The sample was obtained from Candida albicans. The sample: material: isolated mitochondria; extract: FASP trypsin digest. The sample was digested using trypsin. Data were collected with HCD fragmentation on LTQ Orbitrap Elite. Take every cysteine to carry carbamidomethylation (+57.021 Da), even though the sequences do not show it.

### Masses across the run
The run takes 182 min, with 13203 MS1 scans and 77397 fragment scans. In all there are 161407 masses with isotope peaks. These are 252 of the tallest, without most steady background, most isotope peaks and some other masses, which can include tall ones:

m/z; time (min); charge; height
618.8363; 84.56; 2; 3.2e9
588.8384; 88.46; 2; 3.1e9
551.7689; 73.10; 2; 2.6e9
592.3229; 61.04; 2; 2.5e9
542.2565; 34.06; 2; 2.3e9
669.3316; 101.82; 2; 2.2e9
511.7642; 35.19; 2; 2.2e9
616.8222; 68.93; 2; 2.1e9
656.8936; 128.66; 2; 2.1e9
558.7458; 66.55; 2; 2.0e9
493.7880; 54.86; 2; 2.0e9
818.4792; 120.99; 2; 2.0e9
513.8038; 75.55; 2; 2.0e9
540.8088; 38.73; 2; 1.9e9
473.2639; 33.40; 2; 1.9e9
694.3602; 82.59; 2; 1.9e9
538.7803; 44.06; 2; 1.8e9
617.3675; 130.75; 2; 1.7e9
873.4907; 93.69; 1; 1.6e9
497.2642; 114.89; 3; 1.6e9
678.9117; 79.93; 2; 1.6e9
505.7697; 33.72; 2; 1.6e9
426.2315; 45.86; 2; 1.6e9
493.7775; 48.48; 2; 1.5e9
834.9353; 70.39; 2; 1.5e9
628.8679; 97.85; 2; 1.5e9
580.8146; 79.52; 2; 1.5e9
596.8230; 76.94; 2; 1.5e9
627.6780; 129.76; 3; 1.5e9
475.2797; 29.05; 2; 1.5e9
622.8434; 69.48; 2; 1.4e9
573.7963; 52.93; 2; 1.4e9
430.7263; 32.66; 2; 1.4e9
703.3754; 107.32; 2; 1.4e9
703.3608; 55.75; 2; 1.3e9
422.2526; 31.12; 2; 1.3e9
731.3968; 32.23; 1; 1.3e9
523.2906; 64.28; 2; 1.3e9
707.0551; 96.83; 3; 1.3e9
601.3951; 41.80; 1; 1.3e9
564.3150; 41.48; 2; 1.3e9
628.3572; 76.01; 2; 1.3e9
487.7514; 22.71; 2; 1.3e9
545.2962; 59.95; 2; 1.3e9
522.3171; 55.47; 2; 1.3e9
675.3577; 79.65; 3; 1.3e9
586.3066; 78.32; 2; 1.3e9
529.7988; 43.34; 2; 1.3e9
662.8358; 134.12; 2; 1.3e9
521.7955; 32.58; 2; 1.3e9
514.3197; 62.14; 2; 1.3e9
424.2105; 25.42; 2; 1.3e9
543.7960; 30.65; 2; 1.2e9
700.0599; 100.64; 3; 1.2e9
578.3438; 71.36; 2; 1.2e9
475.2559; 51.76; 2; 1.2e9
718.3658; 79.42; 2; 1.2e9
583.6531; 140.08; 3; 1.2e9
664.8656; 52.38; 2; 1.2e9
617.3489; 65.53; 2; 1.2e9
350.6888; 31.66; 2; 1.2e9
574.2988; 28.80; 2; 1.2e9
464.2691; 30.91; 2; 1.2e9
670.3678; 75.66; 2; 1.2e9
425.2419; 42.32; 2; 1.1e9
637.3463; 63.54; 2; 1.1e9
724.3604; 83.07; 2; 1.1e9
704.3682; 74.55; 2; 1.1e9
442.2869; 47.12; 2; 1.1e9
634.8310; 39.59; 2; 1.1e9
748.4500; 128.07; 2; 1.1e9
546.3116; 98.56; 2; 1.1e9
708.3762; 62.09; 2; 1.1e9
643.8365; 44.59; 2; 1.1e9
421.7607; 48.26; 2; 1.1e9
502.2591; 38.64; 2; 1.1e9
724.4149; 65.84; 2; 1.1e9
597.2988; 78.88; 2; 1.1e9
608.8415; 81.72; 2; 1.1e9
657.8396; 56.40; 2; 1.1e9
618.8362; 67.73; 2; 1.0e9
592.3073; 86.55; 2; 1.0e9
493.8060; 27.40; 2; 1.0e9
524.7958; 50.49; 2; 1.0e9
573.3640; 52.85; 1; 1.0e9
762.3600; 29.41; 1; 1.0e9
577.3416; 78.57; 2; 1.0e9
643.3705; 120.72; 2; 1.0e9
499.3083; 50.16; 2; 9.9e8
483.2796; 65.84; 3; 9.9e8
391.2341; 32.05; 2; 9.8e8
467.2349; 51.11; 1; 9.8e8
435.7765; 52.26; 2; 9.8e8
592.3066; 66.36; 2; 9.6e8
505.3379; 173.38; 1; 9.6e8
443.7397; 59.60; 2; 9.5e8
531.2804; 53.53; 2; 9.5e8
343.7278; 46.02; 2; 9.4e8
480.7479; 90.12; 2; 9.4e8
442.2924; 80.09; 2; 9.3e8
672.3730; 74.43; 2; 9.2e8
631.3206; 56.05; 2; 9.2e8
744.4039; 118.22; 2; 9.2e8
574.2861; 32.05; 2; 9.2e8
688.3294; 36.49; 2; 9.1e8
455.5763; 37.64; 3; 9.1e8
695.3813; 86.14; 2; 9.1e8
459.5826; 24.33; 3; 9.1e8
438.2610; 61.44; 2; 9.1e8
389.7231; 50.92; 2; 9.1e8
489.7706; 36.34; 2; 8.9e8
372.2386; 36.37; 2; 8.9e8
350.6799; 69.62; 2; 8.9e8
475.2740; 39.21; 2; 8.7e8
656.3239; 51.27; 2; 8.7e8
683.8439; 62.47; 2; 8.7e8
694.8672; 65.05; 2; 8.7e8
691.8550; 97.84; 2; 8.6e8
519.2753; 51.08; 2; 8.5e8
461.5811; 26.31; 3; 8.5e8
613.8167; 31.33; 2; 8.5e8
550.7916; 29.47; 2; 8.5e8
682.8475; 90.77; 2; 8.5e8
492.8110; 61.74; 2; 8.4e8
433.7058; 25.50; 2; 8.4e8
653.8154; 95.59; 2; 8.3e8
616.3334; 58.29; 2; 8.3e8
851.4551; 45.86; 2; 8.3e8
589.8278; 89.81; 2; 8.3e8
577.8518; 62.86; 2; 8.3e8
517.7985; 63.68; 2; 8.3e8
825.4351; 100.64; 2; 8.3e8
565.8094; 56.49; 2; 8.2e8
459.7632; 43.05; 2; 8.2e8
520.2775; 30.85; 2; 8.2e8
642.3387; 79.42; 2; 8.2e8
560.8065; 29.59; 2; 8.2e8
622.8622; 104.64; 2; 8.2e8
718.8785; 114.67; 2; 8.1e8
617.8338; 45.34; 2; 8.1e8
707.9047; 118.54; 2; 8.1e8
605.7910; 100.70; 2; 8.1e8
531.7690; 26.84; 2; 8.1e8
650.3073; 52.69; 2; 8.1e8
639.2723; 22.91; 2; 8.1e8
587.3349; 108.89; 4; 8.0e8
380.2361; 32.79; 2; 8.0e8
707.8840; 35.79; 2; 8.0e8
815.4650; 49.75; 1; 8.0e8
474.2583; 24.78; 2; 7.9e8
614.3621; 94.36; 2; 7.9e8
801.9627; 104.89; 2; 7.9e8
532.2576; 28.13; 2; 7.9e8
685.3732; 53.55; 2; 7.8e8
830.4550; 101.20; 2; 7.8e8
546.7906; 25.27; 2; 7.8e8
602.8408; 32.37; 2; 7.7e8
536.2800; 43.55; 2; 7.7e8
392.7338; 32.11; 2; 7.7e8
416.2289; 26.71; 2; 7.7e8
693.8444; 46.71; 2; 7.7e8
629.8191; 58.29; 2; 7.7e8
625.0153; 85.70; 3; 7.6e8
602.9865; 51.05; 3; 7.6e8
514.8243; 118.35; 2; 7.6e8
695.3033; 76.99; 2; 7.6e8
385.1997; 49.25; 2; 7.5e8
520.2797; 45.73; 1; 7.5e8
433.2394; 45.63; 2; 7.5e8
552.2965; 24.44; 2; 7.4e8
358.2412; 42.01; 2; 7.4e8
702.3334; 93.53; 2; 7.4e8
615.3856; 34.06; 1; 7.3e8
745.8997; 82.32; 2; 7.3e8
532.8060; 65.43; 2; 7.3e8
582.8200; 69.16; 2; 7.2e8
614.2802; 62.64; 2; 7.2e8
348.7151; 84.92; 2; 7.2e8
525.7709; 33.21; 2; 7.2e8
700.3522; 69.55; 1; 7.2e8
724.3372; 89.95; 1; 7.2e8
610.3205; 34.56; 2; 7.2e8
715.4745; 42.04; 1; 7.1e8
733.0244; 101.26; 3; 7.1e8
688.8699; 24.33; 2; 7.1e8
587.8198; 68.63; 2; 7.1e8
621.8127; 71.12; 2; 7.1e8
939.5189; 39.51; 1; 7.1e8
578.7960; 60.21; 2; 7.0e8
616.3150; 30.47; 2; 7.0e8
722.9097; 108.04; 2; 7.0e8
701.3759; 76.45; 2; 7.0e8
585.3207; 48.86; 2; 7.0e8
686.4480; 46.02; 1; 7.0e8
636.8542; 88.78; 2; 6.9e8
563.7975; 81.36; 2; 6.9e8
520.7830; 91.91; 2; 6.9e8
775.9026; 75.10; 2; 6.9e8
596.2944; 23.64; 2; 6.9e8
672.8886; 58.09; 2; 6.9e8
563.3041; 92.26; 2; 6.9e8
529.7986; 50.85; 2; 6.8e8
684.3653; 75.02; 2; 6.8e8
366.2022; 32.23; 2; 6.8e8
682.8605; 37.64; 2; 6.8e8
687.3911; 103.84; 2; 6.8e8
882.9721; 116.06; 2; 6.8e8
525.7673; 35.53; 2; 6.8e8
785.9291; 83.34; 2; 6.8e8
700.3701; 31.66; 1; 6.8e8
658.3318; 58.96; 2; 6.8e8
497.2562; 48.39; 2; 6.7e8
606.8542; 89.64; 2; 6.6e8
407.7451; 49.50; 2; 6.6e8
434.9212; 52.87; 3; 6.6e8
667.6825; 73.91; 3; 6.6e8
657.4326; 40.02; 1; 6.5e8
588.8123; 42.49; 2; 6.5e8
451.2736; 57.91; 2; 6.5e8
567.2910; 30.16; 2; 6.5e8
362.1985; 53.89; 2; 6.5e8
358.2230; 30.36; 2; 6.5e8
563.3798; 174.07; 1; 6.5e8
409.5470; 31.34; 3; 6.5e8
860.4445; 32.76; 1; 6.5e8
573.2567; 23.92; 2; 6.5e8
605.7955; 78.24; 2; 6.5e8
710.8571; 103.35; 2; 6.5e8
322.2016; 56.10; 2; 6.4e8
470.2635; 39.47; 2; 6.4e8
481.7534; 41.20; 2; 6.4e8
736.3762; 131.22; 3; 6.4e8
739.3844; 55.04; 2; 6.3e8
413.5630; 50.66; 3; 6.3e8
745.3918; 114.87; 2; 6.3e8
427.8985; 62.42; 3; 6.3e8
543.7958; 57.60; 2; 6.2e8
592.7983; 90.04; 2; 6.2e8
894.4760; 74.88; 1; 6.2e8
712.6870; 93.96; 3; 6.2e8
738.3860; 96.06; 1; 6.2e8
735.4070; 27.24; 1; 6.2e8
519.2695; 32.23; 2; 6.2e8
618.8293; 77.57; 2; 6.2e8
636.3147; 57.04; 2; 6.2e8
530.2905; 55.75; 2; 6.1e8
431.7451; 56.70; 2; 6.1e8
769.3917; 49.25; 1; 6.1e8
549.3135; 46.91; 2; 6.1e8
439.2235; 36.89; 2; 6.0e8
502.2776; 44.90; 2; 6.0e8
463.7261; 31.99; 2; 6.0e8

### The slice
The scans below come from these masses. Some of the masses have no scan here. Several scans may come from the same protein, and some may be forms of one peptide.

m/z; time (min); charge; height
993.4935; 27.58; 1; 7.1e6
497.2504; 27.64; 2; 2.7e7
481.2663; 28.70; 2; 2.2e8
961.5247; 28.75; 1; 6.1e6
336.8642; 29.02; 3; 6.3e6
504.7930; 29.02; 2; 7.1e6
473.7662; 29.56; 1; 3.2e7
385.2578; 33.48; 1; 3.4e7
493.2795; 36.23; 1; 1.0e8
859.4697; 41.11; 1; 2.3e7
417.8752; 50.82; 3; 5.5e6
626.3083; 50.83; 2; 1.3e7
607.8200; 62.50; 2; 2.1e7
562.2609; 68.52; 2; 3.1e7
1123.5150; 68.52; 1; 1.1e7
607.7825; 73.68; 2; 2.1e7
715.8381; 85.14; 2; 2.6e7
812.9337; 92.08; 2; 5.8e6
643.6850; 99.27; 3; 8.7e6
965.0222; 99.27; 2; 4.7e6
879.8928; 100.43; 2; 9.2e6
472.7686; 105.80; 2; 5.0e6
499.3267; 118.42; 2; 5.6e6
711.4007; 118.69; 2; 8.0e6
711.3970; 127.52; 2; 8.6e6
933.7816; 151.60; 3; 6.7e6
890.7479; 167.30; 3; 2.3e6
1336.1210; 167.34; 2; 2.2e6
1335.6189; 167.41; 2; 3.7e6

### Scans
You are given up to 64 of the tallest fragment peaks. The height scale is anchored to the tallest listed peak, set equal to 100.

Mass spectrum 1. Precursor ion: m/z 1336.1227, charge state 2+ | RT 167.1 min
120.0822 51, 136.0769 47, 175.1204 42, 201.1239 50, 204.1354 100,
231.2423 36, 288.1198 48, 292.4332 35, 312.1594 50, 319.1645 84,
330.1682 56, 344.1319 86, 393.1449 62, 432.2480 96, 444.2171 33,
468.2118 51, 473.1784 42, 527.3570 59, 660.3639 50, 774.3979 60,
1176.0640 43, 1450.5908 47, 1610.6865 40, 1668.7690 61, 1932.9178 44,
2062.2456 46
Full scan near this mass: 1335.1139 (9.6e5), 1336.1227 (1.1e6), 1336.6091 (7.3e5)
Assignment: LSEAPMDEESSYIQDSLNDILDGK picked at isotope +2
Est. probability: 90%
Fragment ions: 204.1354 (y2) | 319.1645 (y3) | 432.2480 (y4) | 660.3639 (y6) | 774.3979 (y7) | 201.1239 (b2) | 330.1682 (b3) | 312.1594 (b3-H2O) | 288.1198 (SEA internal) | 344.1319 (PMD internal) | 136.0769 (immonium Y)

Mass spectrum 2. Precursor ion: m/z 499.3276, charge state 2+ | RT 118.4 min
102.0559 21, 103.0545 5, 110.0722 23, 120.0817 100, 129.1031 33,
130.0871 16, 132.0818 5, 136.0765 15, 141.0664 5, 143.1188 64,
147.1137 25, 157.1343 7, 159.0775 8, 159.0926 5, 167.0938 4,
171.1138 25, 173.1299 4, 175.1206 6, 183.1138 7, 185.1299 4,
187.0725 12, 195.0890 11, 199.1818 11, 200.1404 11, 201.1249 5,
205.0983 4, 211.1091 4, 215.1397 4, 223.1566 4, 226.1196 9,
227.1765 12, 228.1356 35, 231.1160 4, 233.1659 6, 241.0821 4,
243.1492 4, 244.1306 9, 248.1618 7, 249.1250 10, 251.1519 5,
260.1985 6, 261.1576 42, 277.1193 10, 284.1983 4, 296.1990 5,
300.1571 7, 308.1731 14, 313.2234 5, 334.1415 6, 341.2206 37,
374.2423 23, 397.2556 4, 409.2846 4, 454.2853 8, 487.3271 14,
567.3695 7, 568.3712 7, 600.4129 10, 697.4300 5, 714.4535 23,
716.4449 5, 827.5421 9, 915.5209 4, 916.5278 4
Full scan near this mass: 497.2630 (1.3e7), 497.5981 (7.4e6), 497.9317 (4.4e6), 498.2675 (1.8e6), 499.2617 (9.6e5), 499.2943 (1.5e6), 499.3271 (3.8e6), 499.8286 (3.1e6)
Assignment: GLINLLINK
Est. probability: 99%
Fragment ions: 147.1137 (y1) | 261.1576 (y2) | 374.2423 (y3) | 487.3271 (y4) | 600.4129 (y5) | 714.4535 (y6) | 827.5421 (y7) | 171.1138 (b2) | 284.1983 (b3) | 129.1031 (y1-H2O) | 130.0871 (y1-NH3) | 244.1306 (y2-NH3) | 697.4300 (y6-NH3) | 143.1188 (a2) | 341.2206 (LIN internal)

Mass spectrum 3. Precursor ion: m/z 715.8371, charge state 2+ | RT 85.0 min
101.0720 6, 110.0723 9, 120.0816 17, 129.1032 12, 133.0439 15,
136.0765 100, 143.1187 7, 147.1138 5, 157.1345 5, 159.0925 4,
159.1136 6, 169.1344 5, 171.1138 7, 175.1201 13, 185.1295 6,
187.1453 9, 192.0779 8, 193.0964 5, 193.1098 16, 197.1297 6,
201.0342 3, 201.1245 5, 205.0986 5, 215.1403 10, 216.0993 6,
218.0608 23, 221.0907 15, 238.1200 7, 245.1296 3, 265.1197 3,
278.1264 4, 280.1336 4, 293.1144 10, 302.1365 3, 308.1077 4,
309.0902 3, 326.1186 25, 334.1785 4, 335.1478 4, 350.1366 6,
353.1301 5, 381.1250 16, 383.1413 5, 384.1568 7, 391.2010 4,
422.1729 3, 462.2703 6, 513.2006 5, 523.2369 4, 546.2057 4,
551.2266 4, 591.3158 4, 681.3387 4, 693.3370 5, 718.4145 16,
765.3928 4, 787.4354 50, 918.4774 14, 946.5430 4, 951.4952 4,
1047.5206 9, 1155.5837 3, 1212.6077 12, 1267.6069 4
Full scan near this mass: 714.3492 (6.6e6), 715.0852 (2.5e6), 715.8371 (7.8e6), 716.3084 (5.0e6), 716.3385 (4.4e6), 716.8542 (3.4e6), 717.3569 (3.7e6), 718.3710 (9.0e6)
Assignment: YGYEMPVESLSR
Est. probability: 99%
Fragment ions: 175.1201 (y1) | 462.2703 (y4) | 591.3158 (y5) | 787.4354 (y7) | 918.4774 (y8) | 1047.5206 (y9) | 1267.6069 (y11) | 221.0907 (b2) | 384.1568 (b3) | 513.2006 (b4) | 193.0964 (a2) | 350.1366 (GYE internal) | 136.0765 (immonium Y)

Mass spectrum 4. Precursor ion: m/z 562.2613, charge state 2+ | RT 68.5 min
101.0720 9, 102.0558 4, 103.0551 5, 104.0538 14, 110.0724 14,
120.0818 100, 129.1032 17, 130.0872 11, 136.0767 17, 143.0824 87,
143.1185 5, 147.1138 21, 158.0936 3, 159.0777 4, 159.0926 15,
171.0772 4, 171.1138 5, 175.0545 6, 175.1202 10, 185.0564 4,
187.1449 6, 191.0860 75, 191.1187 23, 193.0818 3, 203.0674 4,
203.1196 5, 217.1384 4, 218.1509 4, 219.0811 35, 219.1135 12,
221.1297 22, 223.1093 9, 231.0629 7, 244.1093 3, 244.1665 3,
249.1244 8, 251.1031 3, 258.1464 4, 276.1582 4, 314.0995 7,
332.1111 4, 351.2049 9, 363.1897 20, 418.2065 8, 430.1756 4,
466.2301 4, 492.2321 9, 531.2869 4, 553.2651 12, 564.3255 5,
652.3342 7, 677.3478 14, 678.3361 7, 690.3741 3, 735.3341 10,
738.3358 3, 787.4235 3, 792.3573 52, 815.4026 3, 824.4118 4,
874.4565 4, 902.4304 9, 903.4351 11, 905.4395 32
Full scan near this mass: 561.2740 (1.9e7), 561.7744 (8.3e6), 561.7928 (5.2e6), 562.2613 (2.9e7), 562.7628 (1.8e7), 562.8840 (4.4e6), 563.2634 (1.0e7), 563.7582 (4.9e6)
Assignment: SMLGGWESEK
Est. probability: 99%
Fragment ions: 147.1138 (y1) | 276.1582 (y2) | 363.1897 (y3) | 492.2321 (y4) | 735.3341 (y6) | 792.3573 (y7) | 905.4395 (y8) | 219.0811 (b2) | 129.1032 (y1-H2O) | 130.0872 (y1-NH3) | 258.1464 (y2-H2O) | 191.0860 (a2) | 430.1756 (GGWE internal) | 102.0558 (immonium E) | 104.0538 (immonium M) | 159.0926 (immonium W)

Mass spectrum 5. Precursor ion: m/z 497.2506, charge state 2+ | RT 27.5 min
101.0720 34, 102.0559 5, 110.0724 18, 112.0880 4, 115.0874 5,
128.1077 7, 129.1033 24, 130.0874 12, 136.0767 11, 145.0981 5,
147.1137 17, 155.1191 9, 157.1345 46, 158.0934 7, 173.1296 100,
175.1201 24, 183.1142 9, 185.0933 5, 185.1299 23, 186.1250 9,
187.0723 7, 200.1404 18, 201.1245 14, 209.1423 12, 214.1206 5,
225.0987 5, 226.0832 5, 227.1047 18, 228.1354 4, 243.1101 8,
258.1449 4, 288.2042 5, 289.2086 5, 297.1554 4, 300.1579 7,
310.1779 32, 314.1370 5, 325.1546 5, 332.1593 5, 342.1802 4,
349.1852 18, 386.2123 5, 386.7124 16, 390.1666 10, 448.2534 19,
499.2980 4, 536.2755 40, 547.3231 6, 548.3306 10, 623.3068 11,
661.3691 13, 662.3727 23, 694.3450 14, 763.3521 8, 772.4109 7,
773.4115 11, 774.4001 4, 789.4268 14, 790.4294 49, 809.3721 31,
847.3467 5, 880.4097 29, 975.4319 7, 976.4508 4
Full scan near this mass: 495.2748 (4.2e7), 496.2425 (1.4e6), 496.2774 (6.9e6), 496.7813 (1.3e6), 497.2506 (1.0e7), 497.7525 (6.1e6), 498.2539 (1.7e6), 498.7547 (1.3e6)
Assignment: IADASPEYK
Est. probability: 99%
Fragment ions: 147.1137 (y1) | 310.1779 (y2) | 536.2755 (y4) | 623.3068 (y5) | 694.3450 (y6) | 809.3721 (y7) | 880.4097 (y8) | 185.1299 (b2) | 300.1579 (b3) | 129.1033 (y1-H2O) | 130.0874 (y1-NH3) | 157.1345 (a2) | 314.1370 (SPE internal) | 390.1666 (PEY internal) | 102.0559 (immonium E) | 136.0767 (immonium Y)

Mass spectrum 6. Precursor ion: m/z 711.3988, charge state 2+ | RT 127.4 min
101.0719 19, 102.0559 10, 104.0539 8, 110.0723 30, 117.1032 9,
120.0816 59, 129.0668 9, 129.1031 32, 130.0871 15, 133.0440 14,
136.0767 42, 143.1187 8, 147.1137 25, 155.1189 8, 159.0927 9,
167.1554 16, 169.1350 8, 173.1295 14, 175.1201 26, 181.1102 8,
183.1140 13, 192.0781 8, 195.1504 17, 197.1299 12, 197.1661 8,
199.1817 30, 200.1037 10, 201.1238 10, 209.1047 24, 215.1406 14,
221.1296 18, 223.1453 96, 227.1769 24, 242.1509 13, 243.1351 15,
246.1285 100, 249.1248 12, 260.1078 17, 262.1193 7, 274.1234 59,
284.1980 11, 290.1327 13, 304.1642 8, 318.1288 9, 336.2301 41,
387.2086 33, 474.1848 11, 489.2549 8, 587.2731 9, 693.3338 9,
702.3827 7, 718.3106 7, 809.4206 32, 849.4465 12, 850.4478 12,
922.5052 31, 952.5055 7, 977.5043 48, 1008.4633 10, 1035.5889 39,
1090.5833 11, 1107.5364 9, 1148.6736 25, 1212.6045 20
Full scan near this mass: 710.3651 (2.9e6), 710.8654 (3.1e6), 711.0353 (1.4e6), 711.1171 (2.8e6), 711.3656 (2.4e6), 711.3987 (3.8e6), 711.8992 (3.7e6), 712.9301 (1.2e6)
Assignment: CLILITQYIER
Est. probability: 99%
Fragment ions: 175.1201 (y1) | 304.1642 (y2) | 809.4206 (y6) | 922.5052 (y7) | 1035.5889 (y8) | 1148.6736 (y9) | 274.1234 (b2) | 387.2086 (b3) | 133.0440 (a1) | 246.1285 (a2) | 101.0719 (immonium Q) | 102.0559 (immonium E) | 136.0767 (immonium Y)

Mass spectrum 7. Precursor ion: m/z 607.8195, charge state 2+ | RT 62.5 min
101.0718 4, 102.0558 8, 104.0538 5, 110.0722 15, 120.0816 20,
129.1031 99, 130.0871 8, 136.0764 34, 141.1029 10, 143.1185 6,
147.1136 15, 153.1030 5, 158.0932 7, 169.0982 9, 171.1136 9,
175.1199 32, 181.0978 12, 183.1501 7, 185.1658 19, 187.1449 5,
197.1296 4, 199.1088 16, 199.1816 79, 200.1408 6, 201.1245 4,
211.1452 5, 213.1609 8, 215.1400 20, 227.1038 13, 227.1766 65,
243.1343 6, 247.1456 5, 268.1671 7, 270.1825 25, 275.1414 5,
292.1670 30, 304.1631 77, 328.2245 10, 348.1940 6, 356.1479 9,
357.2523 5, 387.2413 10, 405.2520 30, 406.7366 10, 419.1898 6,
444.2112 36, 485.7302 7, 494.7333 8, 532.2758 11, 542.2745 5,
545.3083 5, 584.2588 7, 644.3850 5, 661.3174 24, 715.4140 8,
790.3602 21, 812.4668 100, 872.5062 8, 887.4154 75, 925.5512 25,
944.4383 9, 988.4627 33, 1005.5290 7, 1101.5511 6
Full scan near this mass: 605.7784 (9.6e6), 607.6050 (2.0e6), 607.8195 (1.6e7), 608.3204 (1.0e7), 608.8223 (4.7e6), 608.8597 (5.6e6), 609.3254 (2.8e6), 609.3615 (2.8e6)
Assignment: ILTPEEIDER
Est. probability: 99%
Fragment ions: 175.1199 (y1) | 304.1631 (y2) | 419.1898 (y3) | 532.2758 (y4) | 661.3174 (y5) | 790.3602 (y6) | 887.4154 (y7) | 444.2112 (y7^2+) | 988.4627 (y8) | 494.7333 (y8^2+) | 1101.5511 (y9) | 227.1766 (b2) | 328.2245 (b3) | 158.0932 (y1-NH3) | 485.7302 (y8-H2O^2+) | 542.2745 (y9-H2O^2+) | 199.1816 (a2) | 171.1136 (TP-CO internal) | 181.0978 (TP-H2O internal) | 187.1449 (LT-CO internal) | 197.1296 (LT-H2O internal) | 199.1088 (TP internal) | 215.1400 (LT internal) | 227.1038 (PE internal) | 243.1343 (EI internal) | 356.1479 (PEE internal) | 584.2588 (PEEID internal) | 102.0558 (immonium E)

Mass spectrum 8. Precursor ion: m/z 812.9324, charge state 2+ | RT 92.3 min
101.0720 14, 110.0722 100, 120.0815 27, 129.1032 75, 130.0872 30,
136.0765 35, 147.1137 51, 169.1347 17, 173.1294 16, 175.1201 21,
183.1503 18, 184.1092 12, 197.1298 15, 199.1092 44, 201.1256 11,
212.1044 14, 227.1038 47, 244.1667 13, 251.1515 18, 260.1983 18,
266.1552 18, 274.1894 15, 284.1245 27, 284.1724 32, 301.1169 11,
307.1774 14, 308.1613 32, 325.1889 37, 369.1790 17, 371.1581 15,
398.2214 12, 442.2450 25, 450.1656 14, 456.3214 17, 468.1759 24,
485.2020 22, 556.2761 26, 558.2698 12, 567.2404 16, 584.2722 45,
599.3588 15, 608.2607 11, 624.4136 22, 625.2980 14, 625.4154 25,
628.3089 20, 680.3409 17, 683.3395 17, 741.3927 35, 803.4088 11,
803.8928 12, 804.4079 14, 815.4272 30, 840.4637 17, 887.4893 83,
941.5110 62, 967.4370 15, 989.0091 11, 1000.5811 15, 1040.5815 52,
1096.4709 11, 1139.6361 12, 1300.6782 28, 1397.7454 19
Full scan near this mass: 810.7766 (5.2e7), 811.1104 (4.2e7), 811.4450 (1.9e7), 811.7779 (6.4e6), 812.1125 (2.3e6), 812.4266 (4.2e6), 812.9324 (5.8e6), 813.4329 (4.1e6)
Assignment: NPIGNEIPSLTNEVK
Est. probability: 90%
Fragment ions: 147.1137 (y1) | 887.4893 (y8) | 1000.5811 (y9) | 1300.6782 (y12) | 212.1044 (b2) | 325.1889 (b3) | 625.2980 (b6) | 129.1032 (y1-H2O) | 130.0872 (y1-NH3) | 307.1774 (b3-H2O) | 308.1613 (b3-NH3) | 184.1092 (a2) | 301.1169 (GNE internal)

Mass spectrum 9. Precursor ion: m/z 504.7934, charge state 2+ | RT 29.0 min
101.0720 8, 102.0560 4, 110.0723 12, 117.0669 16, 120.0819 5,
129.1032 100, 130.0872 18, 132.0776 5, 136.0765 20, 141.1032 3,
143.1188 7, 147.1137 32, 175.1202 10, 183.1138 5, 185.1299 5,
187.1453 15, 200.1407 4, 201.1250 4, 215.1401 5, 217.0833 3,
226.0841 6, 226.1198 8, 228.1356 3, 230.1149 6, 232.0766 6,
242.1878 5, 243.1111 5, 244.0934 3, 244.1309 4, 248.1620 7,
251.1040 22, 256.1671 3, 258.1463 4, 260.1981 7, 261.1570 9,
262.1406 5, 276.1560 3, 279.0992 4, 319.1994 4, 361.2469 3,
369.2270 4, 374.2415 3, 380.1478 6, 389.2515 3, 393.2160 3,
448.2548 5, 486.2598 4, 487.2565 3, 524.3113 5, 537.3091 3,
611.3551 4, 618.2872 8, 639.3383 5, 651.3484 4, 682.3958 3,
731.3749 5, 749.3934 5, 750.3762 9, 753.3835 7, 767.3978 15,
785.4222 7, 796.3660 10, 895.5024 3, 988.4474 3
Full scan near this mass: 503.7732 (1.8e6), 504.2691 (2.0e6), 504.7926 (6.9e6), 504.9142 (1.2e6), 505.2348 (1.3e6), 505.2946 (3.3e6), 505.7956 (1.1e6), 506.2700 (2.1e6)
Assignment: LKQDYTLK
Est. probability: 99%
Fragment ions: 147.1137 (y1) | 260.1981 (y2) | 361.2469 (y3) | 524.3113 (y4) | 639.3383 (y5) | 767.3978 (y6) | 895.5024 (y7) | 448.2548 (y7^2+) | 242.1878 (b2) | 749.3934 (b6) | 129.1032 (y1-H2O) | 130.0872 (y1-NH3) | 750.3762 (y6-NH3) | 731.3749 (b6-H2O) | 380.1478 (DYT internal) | 101.0720 (immonium Q) | 136.0765 (immonium Y)

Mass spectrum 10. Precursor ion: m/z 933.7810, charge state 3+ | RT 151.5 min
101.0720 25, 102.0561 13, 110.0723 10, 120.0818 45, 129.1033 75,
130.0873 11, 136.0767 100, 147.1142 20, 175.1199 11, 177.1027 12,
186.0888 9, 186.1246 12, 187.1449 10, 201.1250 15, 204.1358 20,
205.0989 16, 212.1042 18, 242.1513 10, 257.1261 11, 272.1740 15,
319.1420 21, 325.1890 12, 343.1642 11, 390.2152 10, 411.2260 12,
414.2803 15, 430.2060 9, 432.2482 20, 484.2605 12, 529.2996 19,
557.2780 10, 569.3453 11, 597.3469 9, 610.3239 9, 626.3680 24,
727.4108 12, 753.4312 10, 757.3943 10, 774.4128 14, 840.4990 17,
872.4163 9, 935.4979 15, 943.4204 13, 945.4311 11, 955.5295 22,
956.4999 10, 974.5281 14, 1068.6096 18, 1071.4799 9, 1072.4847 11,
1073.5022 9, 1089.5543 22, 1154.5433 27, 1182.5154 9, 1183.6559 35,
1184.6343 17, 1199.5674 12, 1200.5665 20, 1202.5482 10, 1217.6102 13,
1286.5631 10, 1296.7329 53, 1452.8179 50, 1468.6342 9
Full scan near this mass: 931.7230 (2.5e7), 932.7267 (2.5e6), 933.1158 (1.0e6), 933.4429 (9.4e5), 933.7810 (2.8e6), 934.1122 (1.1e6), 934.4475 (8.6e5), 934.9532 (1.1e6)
Assignment: KLSEAPMDEESSYIQDSLNDILDGK picked at isotope +2
Est. probability: 90%
Fragment ions: 147.1142 (y1) | 204.1358 (y2) | 432.2482 (y4) | 774.4128 (y7) | 974.5281 (y9) | 1089.5543 (y10) | 1217.6102 (y11) | 529.2996 (b5) | 626.3680 (b6) | 757.3943 (b7) | 872.4163 (b8) | 129.1033 (y1-H2O) | 130.0873 (y1-NH3) | 186.1246 (y2-H2O) | 956.4999 (y9-H2O) | 1200.5665 (y11-NH3) | 1286.5631 (b12-H2O) | 343.1642 (LND internal) | 101.0720 (immonium Q) | 102.0561 (immonium E) | 136.0767 (immonium Y)

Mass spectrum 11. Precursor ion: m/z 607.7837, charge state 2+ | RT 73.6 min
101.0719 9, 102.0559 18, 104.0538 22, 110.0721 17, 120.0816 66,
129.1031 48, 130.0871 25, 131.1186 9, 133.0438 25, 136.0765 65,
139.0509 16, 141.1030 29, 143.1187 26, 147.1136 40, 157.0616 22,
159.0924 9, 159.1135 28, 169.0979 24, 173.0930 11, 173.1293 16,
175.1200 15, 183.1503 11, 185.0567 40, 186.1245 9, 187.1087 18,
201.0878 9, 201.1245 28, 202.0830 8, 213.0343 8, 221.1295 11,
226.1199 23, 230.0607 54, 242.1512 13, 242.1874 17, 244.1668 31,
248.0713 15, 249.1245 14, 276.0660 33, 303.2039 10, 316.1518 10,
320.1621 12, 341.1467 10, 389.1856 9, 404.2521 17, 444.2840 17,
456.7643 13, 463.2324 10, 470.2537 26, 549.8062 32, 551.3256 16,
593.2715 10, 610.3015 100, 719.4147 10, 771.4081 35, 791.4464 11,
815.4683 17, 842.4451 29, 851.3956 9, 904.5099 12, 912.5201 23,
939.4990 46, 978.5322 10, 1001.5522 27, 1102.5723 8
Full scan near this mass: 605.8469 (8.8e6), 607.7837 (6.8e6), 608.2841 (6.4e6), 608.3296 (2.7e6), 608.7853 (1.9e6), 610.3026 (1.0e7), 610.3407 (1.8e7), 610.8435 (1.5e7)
Assignment: CDPAGYFTGVK
Est. probability: 99%
Fragment ions: 147.1136 (y1) | 303.2039 (y3) | 404.2521 (y4) | 551.3256 (y5) | 771.4081 (y7) | 842.4451 (y8) | 939.4990 (y9) | 470.2537 (y9^2+) | 276.0660 (b2) | 129.1031 (y1-H2O) | 130.0871 (y1-NH3) | 133.0438 (a1) | 248.0713 (a2) | 226.1199 (PAG internal) | 341.1467 (DPAG internal) | 389.1856 (PAGY internal) | 120.0816 (immonium F) | 136.0765 (immonium Y)

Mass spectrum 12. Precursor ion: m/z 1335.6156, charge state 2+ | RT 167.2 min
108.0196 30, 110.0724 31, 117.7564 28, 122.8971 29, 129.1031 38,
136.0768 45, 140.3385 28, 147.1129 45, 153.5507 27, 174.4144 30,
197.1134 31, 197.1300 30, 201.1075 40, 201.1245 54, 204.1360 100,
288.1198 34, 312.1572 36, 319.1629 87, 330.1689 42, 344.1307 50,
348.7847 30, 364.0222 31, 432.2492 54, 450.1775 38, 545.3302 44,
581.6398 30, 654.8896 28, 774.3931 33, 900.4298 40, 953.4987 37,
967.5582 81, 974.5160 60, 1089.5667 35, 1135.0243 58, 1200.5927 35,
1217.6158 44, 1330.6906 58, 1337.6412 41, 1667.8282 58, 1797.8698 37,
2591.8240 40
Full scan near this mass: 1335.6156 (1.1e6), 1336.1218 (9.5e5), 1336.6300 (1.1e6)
Assignment: LSEAPMDEESSYIQDSLNDILDGK picked at isotope +1
Est. probability: 99%
Fragment ions: 147.1129 (y1) | 204.1360 (y2) | 319.1629 (y3) | 432.2492 (y4) | 545.3302 (y5) | 774.3931 (y7) | 974.5160 (y9) | 1089.5667 (y10) | 1217.6158 (y11) | 1330.6906 (y12) | 1667.8282 (y15) | 1135.0243 (y20^2+) | 201.1245 (b2) | 330.1689 (b3) | 129.1031 (y1-H2O) | 1200.5927 (y11-NH3) | 312.1572 (b3-H2O) | 288.1198 (SEA internal) | 344.1307 (PMD internal) | 136.0768 (immonium Y)

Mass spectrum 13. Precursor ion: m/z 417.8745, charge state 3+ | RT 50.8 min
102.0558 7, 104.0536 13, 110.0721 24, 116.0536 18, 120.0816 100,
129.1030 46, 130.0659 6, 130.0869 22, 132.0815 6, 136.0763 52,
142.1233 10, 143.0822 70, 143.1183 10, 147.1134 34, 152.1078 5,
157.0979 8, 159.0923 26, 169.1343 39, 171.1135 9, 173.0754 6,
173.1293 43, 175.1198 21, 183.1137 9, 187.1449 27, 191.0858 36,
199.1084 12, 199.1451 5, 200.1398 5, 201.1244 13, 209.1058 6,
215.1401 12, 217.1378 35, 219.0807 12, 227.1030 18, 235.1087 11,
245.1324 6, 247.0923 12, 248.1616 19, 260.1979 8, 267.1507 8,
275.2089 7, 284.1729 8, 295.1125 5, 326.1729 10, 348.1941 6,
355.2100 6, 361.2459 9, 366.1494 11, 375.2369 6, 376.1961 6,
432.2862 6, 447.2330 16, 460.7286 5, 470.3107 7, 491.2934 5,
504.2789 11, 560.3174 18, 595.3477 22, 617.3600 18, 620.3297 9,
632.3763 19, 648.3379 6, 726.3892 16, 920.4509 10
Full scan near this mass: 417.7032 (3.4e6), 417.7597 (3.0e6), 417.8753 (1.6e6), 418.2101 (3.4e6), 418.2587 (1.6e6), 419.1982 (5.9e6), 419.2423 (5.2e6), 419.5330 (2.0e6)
Against scan 4, the neutral mass is about 128.09 Da heavier. Shared peaks include that scan's b2 and y1. Moved by the same mass: that scan's y4 to 620.3297 (y5 here), y7 to 920.4509 (y8 here).
Assignment: SMLGGWESEKK
Est. probability: 99%
Fragment ions: 147.1134 (y1) | 275.2089 (y2) | 620.3297 (y5) | 920.4509 (y8) | 460.7286 (y8^2+) | 219.0807 (b2) | 129.1030 (y1-H2O) | 130.0869 (y1-NH3) | 191.0858 (a2) | 102.0558 (immonium E) | 104.0536 (immonium M) | 159.0923 (immonium W)

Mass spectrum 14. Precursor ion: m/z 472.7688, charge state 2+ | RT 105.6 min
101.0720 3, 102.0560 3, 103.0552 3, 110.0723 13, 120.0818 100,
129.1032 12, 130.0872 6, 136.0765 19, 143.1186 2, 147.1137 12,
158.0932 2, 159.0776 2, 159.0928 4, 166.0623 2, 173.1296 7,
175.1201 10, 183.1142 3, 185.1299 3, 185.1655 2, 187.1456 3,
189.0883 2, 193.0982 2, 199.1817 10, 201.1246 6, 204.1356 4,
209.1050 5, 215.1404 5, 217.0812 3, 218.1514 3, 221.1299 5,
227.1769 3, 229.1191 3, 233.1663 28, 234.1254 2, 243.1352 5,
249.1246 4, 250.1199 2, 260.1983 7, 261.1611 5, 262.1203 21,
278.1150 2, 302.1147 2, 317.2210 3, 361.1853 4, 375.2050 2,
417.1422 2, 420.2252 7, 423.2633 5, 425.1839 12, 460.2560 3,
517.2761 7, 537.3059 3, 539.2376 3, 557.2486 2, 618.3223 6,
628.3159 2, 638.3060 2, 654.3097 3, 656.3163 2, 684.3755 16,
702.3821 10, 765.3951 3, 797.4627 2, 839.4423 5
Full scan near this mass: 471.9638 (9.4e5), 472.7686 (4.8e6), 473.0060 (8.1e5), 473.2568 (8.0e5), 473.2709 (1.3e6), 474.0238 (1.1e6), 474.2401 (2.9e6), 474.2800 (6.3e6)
Assignment: FIFNYLK
Est. probability: 99%
Fragment ions: 147.1137 (y1) | 260.1983 (y2) | 423.2633 (y3) | 537.3059 (y4) | 684.3755 (y5) | 797.4627 (y6) | 261.1611 (b2) | 129.1032 (y1-H2O) | 130.0872 (y1-NH3) | 233.1663 (a2) | 234.1254 (FN-CO internal) | 250.1199 (NY-CO internal) | 262.1203 (FN internal) | 278.1150 (NY internal) | 375.2050 (IFN internal) | 425.1839 (FNY internal) | 120.0818 (immonium F) | 136.0765 (immonium Y)

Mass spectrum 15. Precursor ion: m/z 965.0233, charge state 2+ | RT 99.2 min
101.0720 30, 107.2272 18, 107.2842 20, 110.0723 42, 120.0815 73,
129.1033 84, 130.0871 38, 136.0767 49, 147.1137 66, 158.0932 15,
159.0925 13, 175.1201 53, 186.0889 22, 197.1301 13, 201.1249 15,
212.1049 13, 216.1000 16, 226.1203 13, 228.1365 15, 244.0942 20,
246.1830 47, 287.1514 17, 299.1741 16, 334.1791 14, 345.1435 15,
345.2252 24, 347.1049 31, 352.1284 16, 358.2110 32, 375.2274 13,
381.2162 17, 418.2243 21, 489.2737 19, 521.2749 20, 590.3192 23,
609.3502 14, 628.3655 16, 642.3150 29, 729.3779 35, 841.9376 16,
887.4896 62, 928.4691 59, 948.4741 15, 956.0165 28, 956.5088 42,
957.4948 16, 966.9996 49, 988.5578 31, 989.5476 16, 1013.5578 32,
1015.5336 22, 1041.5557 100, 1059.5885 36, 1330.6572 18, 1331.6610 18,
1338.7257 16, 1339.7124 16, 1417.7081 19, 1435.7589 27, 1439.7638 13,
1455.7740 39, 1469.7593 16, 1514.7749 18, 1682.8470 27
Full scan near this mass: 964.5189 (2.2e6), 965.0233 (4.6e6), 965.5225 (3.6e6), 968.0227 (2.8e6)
Assignment: FRNPIGNEIPSLTNEVK picked at isotope +1
Est. probability: 99%
Fragment ions: 147.1137 (y1) | 246.1830 (y2) | 375.2274 (y3) | 489.2737 (y4) | 590.3192 (y5) | 887.4896 (y8) | 418.2243 (b3) | 628.3655 (b5) | 928.4691 (b8) | 1041.5557 (b9) | 521.2749 (b9^2+) | 1338.7257 (b12) | 1439.7638 (b13) | 1682.8470 (b15) | 841.9376 (b15^2+) | 129.1033 (y1-H2O) | 130.0871 (y1-NH3) | 287.1514 (b2-NH3) | 1013.5578 (a9) | 956.0165 (precursor-NH3^2+) | 345.1435 (TNE internal) | 642.3150 (PSLTNE internal) | 120.0815 (immonium F)

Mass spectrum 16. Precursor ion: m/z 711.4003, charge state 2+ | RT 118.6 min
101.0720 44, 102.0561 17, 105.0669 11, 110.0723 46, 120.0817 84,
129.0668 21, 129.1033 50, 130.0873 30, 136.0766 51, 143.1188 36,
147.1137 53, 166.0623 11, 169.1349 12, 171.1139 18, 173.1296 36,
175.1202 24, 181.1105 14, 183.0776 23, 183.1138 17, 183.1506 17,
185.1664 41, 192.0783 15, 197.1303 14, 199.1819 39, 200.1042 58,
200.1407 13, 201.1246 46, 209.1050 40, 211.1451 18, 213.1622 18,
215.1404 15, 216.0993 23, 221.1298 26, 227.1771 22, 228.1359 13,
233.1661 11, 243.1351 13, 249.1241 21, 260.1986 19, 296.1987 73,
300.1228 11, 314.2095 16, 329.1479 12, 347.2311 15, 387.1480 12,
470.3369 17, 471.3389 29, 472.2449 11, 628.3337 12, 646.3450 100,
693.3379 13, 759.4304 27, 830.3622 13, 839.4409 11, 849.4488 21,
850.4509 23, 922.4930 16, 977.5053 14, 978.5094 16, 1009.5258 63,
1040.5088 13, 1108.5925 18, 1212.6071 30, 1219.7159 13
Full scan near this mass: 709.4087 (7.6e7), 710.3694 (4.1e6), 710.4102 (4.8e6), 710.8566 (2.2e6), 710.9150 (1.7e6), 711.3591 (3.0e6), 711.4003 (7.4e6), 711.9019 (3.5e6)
Assignment: LSLVSYLPSDSLK
Est. probability: 99%
Fragment ions: 147.1137 (y1) | 260.1986 (y2) | 347.2311 (y3) | 646.3450 (y6) | 759.4304 (y7) | 922.4930 (y8) | 1009.5258 (y9) | 1108.5925 (y10) | 201.1246 (b2) | 314.2095 (b3) | 129.1033 (y1-H2O) | 130.0873 (y1-NH3) | 628.3337 (y6-H2O) | 183.1138 (b2-H2O) | 296.1987 (b3-H2O) | 173.1296 (a2) | 300.1228 (PSD internal) | 136.0766 (immonium Y)

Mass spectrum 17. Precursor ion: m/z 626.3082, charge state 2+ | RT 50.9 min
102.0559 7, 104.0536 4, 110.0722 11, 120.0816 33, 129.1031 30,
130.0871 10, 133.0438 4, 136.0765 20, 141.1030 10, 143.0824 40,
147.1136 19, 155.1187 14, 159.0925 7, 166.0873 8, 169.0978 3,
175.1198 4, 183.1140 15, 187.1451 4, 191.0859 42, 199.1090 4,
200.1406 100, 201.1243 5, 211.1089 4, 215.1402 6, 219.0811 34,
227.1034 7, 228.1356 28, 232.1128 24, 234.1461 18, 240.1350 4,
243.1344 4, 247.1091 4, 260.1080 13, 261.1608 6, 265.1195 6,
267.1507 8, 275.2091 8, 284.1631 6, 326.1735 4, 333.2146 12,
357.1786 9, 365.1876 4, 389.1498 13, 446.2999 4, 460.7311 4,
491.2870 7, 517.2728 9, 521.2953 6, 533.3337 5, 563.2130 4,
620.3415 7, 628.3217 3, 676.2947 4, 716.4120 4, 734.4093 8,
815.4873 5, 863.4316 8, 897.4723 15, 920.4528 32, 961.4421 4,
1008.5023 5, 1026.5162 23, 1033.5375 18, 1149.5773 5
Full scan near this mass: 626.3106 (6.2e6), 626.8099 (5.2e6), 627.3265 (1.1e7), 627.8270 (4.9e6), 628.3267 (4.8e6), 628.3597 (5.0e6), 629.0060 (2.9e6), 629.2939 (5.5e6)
The same neutral mass as scan 13, in a different charge state and at about the same time. Recurring here: that scan's b2, y1, y2, y8 and y8^2+.
Assignment: SMLGGWESEKK
Est. probability: 99%
Fragment ions: 147.1136 (y1) | 275.2091 (y2) | 491.2870 (y4) | 863.4316 (y7) | 920.4528 (y8) | 460.7311 (y8^2+) | 1033.5375 (y9) | 517.2728 (y9^2+) | 219.0811 (b2) | 129.1031 (y1-H2O) | 130.0871 (y1-NH3) | 191.0859 (a2) | 228.1356 (LGG internal) | 102.0559 (immonium E) | 104.0536 (immonium M) | 159.0925 (immonium W)

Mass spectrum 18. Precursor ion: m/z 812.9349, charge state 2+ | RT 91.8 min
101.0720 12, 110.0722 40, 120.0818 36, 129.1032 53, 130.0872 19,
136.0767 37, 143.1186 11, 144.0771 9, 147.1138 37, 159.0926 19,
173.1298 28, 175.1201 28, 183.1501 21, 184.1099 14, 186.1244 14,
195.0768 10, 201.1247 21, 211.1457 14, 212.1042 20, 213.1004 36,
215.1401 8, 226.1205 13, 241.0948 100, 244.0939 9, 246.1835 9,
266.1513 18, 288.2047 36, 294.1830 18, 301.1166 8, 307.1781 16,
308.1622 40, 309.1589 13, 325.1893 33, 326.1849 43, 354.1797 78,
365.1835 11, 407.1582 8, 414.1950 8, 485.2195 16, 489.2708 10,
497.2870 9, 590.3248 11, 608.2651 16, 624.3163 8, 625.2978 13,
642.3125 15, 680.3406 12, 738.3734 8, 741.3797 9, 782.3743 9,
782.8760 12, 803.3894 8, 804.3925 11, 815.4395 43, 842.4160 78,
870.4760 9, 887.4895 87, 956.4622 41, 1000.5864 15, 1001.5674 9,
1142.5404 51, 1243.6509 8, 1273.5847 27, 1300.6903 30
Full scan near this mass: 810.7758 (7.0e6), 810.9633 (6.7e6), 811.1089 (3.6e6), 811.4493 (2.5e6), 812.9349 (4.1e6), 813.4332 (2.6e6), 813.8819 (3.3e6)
Same precursor as scan 8. Shared peaks include that scan's b2, b3, b6, y1, y8, y9 and y12.
Assignment: NPIGNEIPSLTNEVK
Est. probability: 99%
Fragment ions: 147.1138 (y1) | 246.1835 (y2) | 489.2708 (y4) | 590.3248 (y5) | 887.4895 (y8) | 1000.5864 (y9) | 1243.6509 (y11) | 1300.6903 (y12) | 212.1042 (b2) | 325.1893 (b3) | 625.2978 (b6) | 738.3734 (b7) | 129.1032 (y1-H2O) | 130.0872 (y1-NH3) | 195.0768 (b2-NH3) | 307.1781 (b3-H2O) | 308.1622 (b3-NH3) | 365.1835 (b4-NH3) | 608.2651 (b6-NH3) | 184.1099 (a2) | 301.1166 (GNE internal) | 642.3125 (PSLTNE internal)

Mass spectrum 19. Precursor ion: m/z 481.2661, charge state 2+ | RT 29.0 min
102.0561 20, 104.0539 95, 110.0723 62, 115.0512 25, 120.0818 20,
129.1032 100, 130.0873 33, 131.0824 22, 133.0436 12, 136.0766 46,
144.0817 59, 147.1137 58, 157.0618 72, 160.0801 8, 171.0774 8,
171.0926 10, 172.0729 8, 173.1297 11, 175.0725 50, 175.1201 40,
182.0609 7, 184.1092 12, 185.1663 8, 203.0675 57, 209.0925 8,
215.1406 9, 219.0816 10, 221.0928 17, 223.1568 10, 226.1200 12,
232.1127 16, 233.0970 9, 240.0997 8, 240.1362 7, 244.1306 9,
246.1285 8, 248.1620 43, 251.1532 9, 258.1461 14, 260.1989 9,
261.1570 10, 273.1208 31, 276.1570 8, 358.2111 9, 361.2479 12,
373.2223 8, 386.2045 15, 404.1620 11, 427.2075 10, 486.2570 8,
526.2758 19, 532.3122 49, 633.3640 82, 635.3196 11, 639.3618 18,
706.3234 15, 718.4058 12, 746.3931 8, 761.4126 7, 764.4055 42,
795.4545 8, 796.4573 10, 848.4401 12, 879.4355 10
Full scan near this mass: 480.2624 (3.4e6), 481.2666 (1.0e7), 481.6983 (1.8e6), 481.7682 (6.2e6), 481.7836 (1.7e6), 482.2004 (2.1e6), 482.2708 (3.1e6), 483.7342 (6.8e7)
Assignment: DKLESEIK
Est. probability: 90%
Fragment ions: 147.1137 (y1) | 260.1989 (y2) | 718.4058 (y6) | 244.1306 (b2) | 486.2570 (b4) | 129.1032 (y1-H2O) | 130.0873 (y1-NH3) | 226.1200 (b2-H2O) | 102.0561 (immonium E)
Further peaks fit a co-eluting peptide: YGVIVHDR (2+, m/z 479.76): 175.1201 (y1) | 221.0928 (b2) | 427.2075 (y3) | 526.2758 (y4) | 532.3122 (b5) | 639.3618 (y5) | 795.4545 (y7)

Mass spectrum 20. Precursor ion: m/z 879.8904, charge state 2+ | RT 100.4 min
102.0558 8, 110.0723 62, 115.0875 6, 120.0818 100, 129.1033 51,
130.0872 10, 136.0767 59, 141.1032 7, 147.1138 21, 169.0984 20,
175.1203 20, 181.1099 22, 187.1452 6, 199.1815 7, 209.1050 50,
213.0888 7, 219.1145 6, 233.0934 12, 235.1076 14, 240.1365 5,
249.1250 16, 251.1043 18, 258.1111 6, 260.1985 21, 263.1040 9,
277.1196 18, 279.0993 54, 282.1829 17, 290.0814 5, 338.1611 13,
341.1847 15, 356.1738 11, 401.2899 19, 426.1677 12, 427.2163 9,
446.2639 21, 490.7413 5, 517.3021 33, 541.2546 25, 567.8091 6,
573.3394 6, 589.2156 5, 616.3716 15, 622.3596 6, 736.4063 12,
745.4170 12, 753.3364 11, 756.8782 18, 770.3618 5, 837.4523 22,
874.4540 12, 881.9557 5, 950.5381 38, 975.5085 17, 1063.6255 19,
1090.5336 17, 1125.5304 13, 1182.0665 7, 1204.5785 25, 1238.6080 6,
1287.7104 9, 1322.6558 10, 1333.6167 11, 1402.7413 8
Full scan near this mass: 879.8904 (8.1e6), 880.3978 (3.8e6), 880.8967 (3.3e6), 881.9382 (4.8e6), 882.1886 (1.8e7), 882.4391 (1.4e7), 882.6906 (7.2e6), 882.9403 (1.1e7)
Assignment: YDFENDTEEVAGELK
Est. probability: 99%
Fragment ions: 147.1138 (y1) | 260.1985 (y2) | 446.2639 (y4) | 517.3021 (y5) | 616.3716 (y6) | 745.4170 (y7) | 874.4540 (y8) | 975.5085 (y9) | 1090.5336 (y10) | 1204.5785 (y11) | 1333.6167 (y12) | 279.0993 (b2) | 426.1677 (b3) | 129.1033 (y1-H2O) | 130.0872 (y1-NH3) | 251.1043 (a2) | 235.1076 (DF-CO internal) | 249.1250 (FE-CO internal) | 258.1111 (AGE internal) | 263.1040 (DF internal) | 277.1196 (FE internal) | 102.0558 (immonium E) | 120.0818 (immonium F) | 136.0767 (immonium Y)

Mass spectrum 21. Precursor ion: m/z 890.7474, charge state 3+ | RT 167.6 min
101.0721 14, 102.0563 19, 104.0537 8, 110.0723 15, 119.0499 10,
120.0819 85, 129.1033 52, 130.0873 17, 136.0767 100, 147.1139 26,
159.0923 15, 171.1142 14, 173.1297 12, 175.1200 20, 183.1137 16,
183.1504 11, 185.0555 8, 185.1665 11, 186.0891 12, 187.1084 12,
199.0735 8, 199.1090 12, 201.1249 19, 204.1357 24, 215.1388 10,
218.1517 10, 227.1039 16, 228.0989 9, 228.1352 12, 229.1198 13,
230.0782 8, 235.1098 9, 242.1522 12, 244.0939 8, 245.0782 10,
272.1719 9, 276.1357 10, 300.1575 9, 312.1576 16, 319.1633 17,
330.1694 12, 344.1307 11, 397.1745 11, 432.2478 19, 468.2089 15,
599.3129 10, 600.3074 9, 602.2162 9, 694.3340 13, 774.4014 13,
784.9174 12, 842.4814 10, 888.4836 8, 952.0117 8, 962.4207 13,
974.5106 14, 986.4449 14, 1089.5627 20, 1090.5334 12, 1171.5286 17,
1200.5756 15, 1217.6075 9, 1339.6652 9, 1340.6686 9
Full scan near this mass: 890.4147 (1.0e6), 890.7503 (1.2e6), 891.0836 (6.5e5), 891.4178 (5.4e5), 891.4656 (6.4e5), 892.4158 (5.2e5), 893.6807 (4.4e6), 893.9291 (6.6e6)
Assignment: LSEAPMDEESSYIQDSLNDILDGK picked at isotope +1
Est. probability: 90%
Fragment ions: 147.1139 (y1) | 204.1357 (y2) | 319.1633 (y3) | 432.2478 (y4) | 774.4014 (y7) | 1217.6075 (y11) | 201.1249 (b2) | 330.1694 (b3) | 129.1033 (y1-H2O) | 130.0873 (y1-NH3) | 187.1084 (y2-NH3) | 1200.5756 (y11-NH3) | 600.3074 (y11-H2O^2+) | 183.1137 (b2-H2O) | 312.1576 (b3-H2O) | 173.1297 (a2) | 344.1307 (PMD internal) | 602.2162 (PMDEE internal) | 101.0721 (immonium Q) | 102.0563 (immonium E) | 104.0537 (immonium M) | 136.0767 (immonium Y)

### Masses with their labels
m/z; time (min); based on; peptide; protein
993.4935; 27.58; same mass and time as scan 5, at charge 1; IADASPEYK; AIM11
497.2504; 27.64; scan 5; IADASPEYK; AIM11
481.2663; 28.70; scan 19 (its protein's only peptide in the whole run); DKLESEIK; SWC4 (rests on one peptide)
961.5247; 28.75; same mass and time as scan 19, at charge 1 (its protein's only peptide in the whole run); DKLESEIK; SWC4 (rests on one peptide)
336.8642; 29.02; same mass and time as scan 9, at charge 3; LKQDYTLK; SAM37
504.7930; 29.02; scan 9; LKQDYTLK; SAM37
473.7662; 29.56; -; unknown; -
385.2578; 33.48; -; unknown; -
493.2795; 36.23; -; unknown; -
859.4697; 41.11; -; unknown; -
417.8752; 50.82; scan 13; SMLGGWESEKK; AIM11
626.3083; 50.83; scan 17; SMLGGWESEKK; AIM11
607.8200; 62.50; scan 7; ILTPEEIDER; SCL1
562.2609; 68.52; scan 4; SMLGGWESEK; AIM11
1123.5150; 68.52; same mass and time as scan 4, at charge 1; SMLGGWESEK; AIM11
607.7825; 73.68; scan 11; CDPAGYFTGVK; SCL1
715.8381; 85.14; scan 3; YGYEMPVESLSR; SCL1
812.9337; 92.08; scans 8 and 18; NPIGNEIPSLTNEVK; SAM37
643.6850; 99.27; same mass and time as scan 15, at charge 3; FRNPIGNEIPSLTNEVK picked at isotope +1; SAM37
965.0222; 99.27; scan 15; FRNPIGNEIPSLTNEVK picked at isotope +1; SAM37
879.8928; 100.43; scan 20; YDFENDTEEVAGELK; AIM11
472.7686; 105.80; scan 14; FIFNYLK; SAM37
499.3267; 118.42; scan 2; GLINLLINK; SAM37
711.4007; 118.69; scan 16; LSLVSYLPSDSLK; SAM37
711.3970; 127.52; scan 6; CLILITQYIER; SAM37
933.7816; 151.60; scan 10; KLSEAPMDEESSYIQDSLNDILDGK picked at isotope +2; AIM11
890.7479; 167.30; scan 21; LSEAPMDEESSYIQDSLNDILDGK picked at isotope +1; AIM11
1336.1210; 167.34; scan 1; LSEAPMDEESSYIQDSLNDILDGK picked at isotope +2; AIM11
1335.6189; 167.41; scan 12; LSEAPMDEESSYIQDSLNDILDGK picked at isotope +1; AIM11

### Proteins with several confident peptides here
- Scans 1, 4, 5, 10, 12, 13, 17, 20 and 21: 6 peptides of Altered inheritance of mitochondria protein 11 (AIM11, Q59LP6). These scans cover residues 12-20 and 114-163 of its 165 residues.
- Scans 2, 6, 8, 9, 14, 15, 16 and 18: 7 peptides of SAM complex subunit (SAM37, Q5ALP4). These scans cover residues 87-99, 109-117, 244-254, 302-316 and 332-348 of its 356 residues.
- Scans 3, 7 and 11: 3 peptides of Proteasome subunit alpha type (SCL1, A0A1D8PJ20). These scans cover residues 103-114, 155-165 and 230-239 of its 247 residues.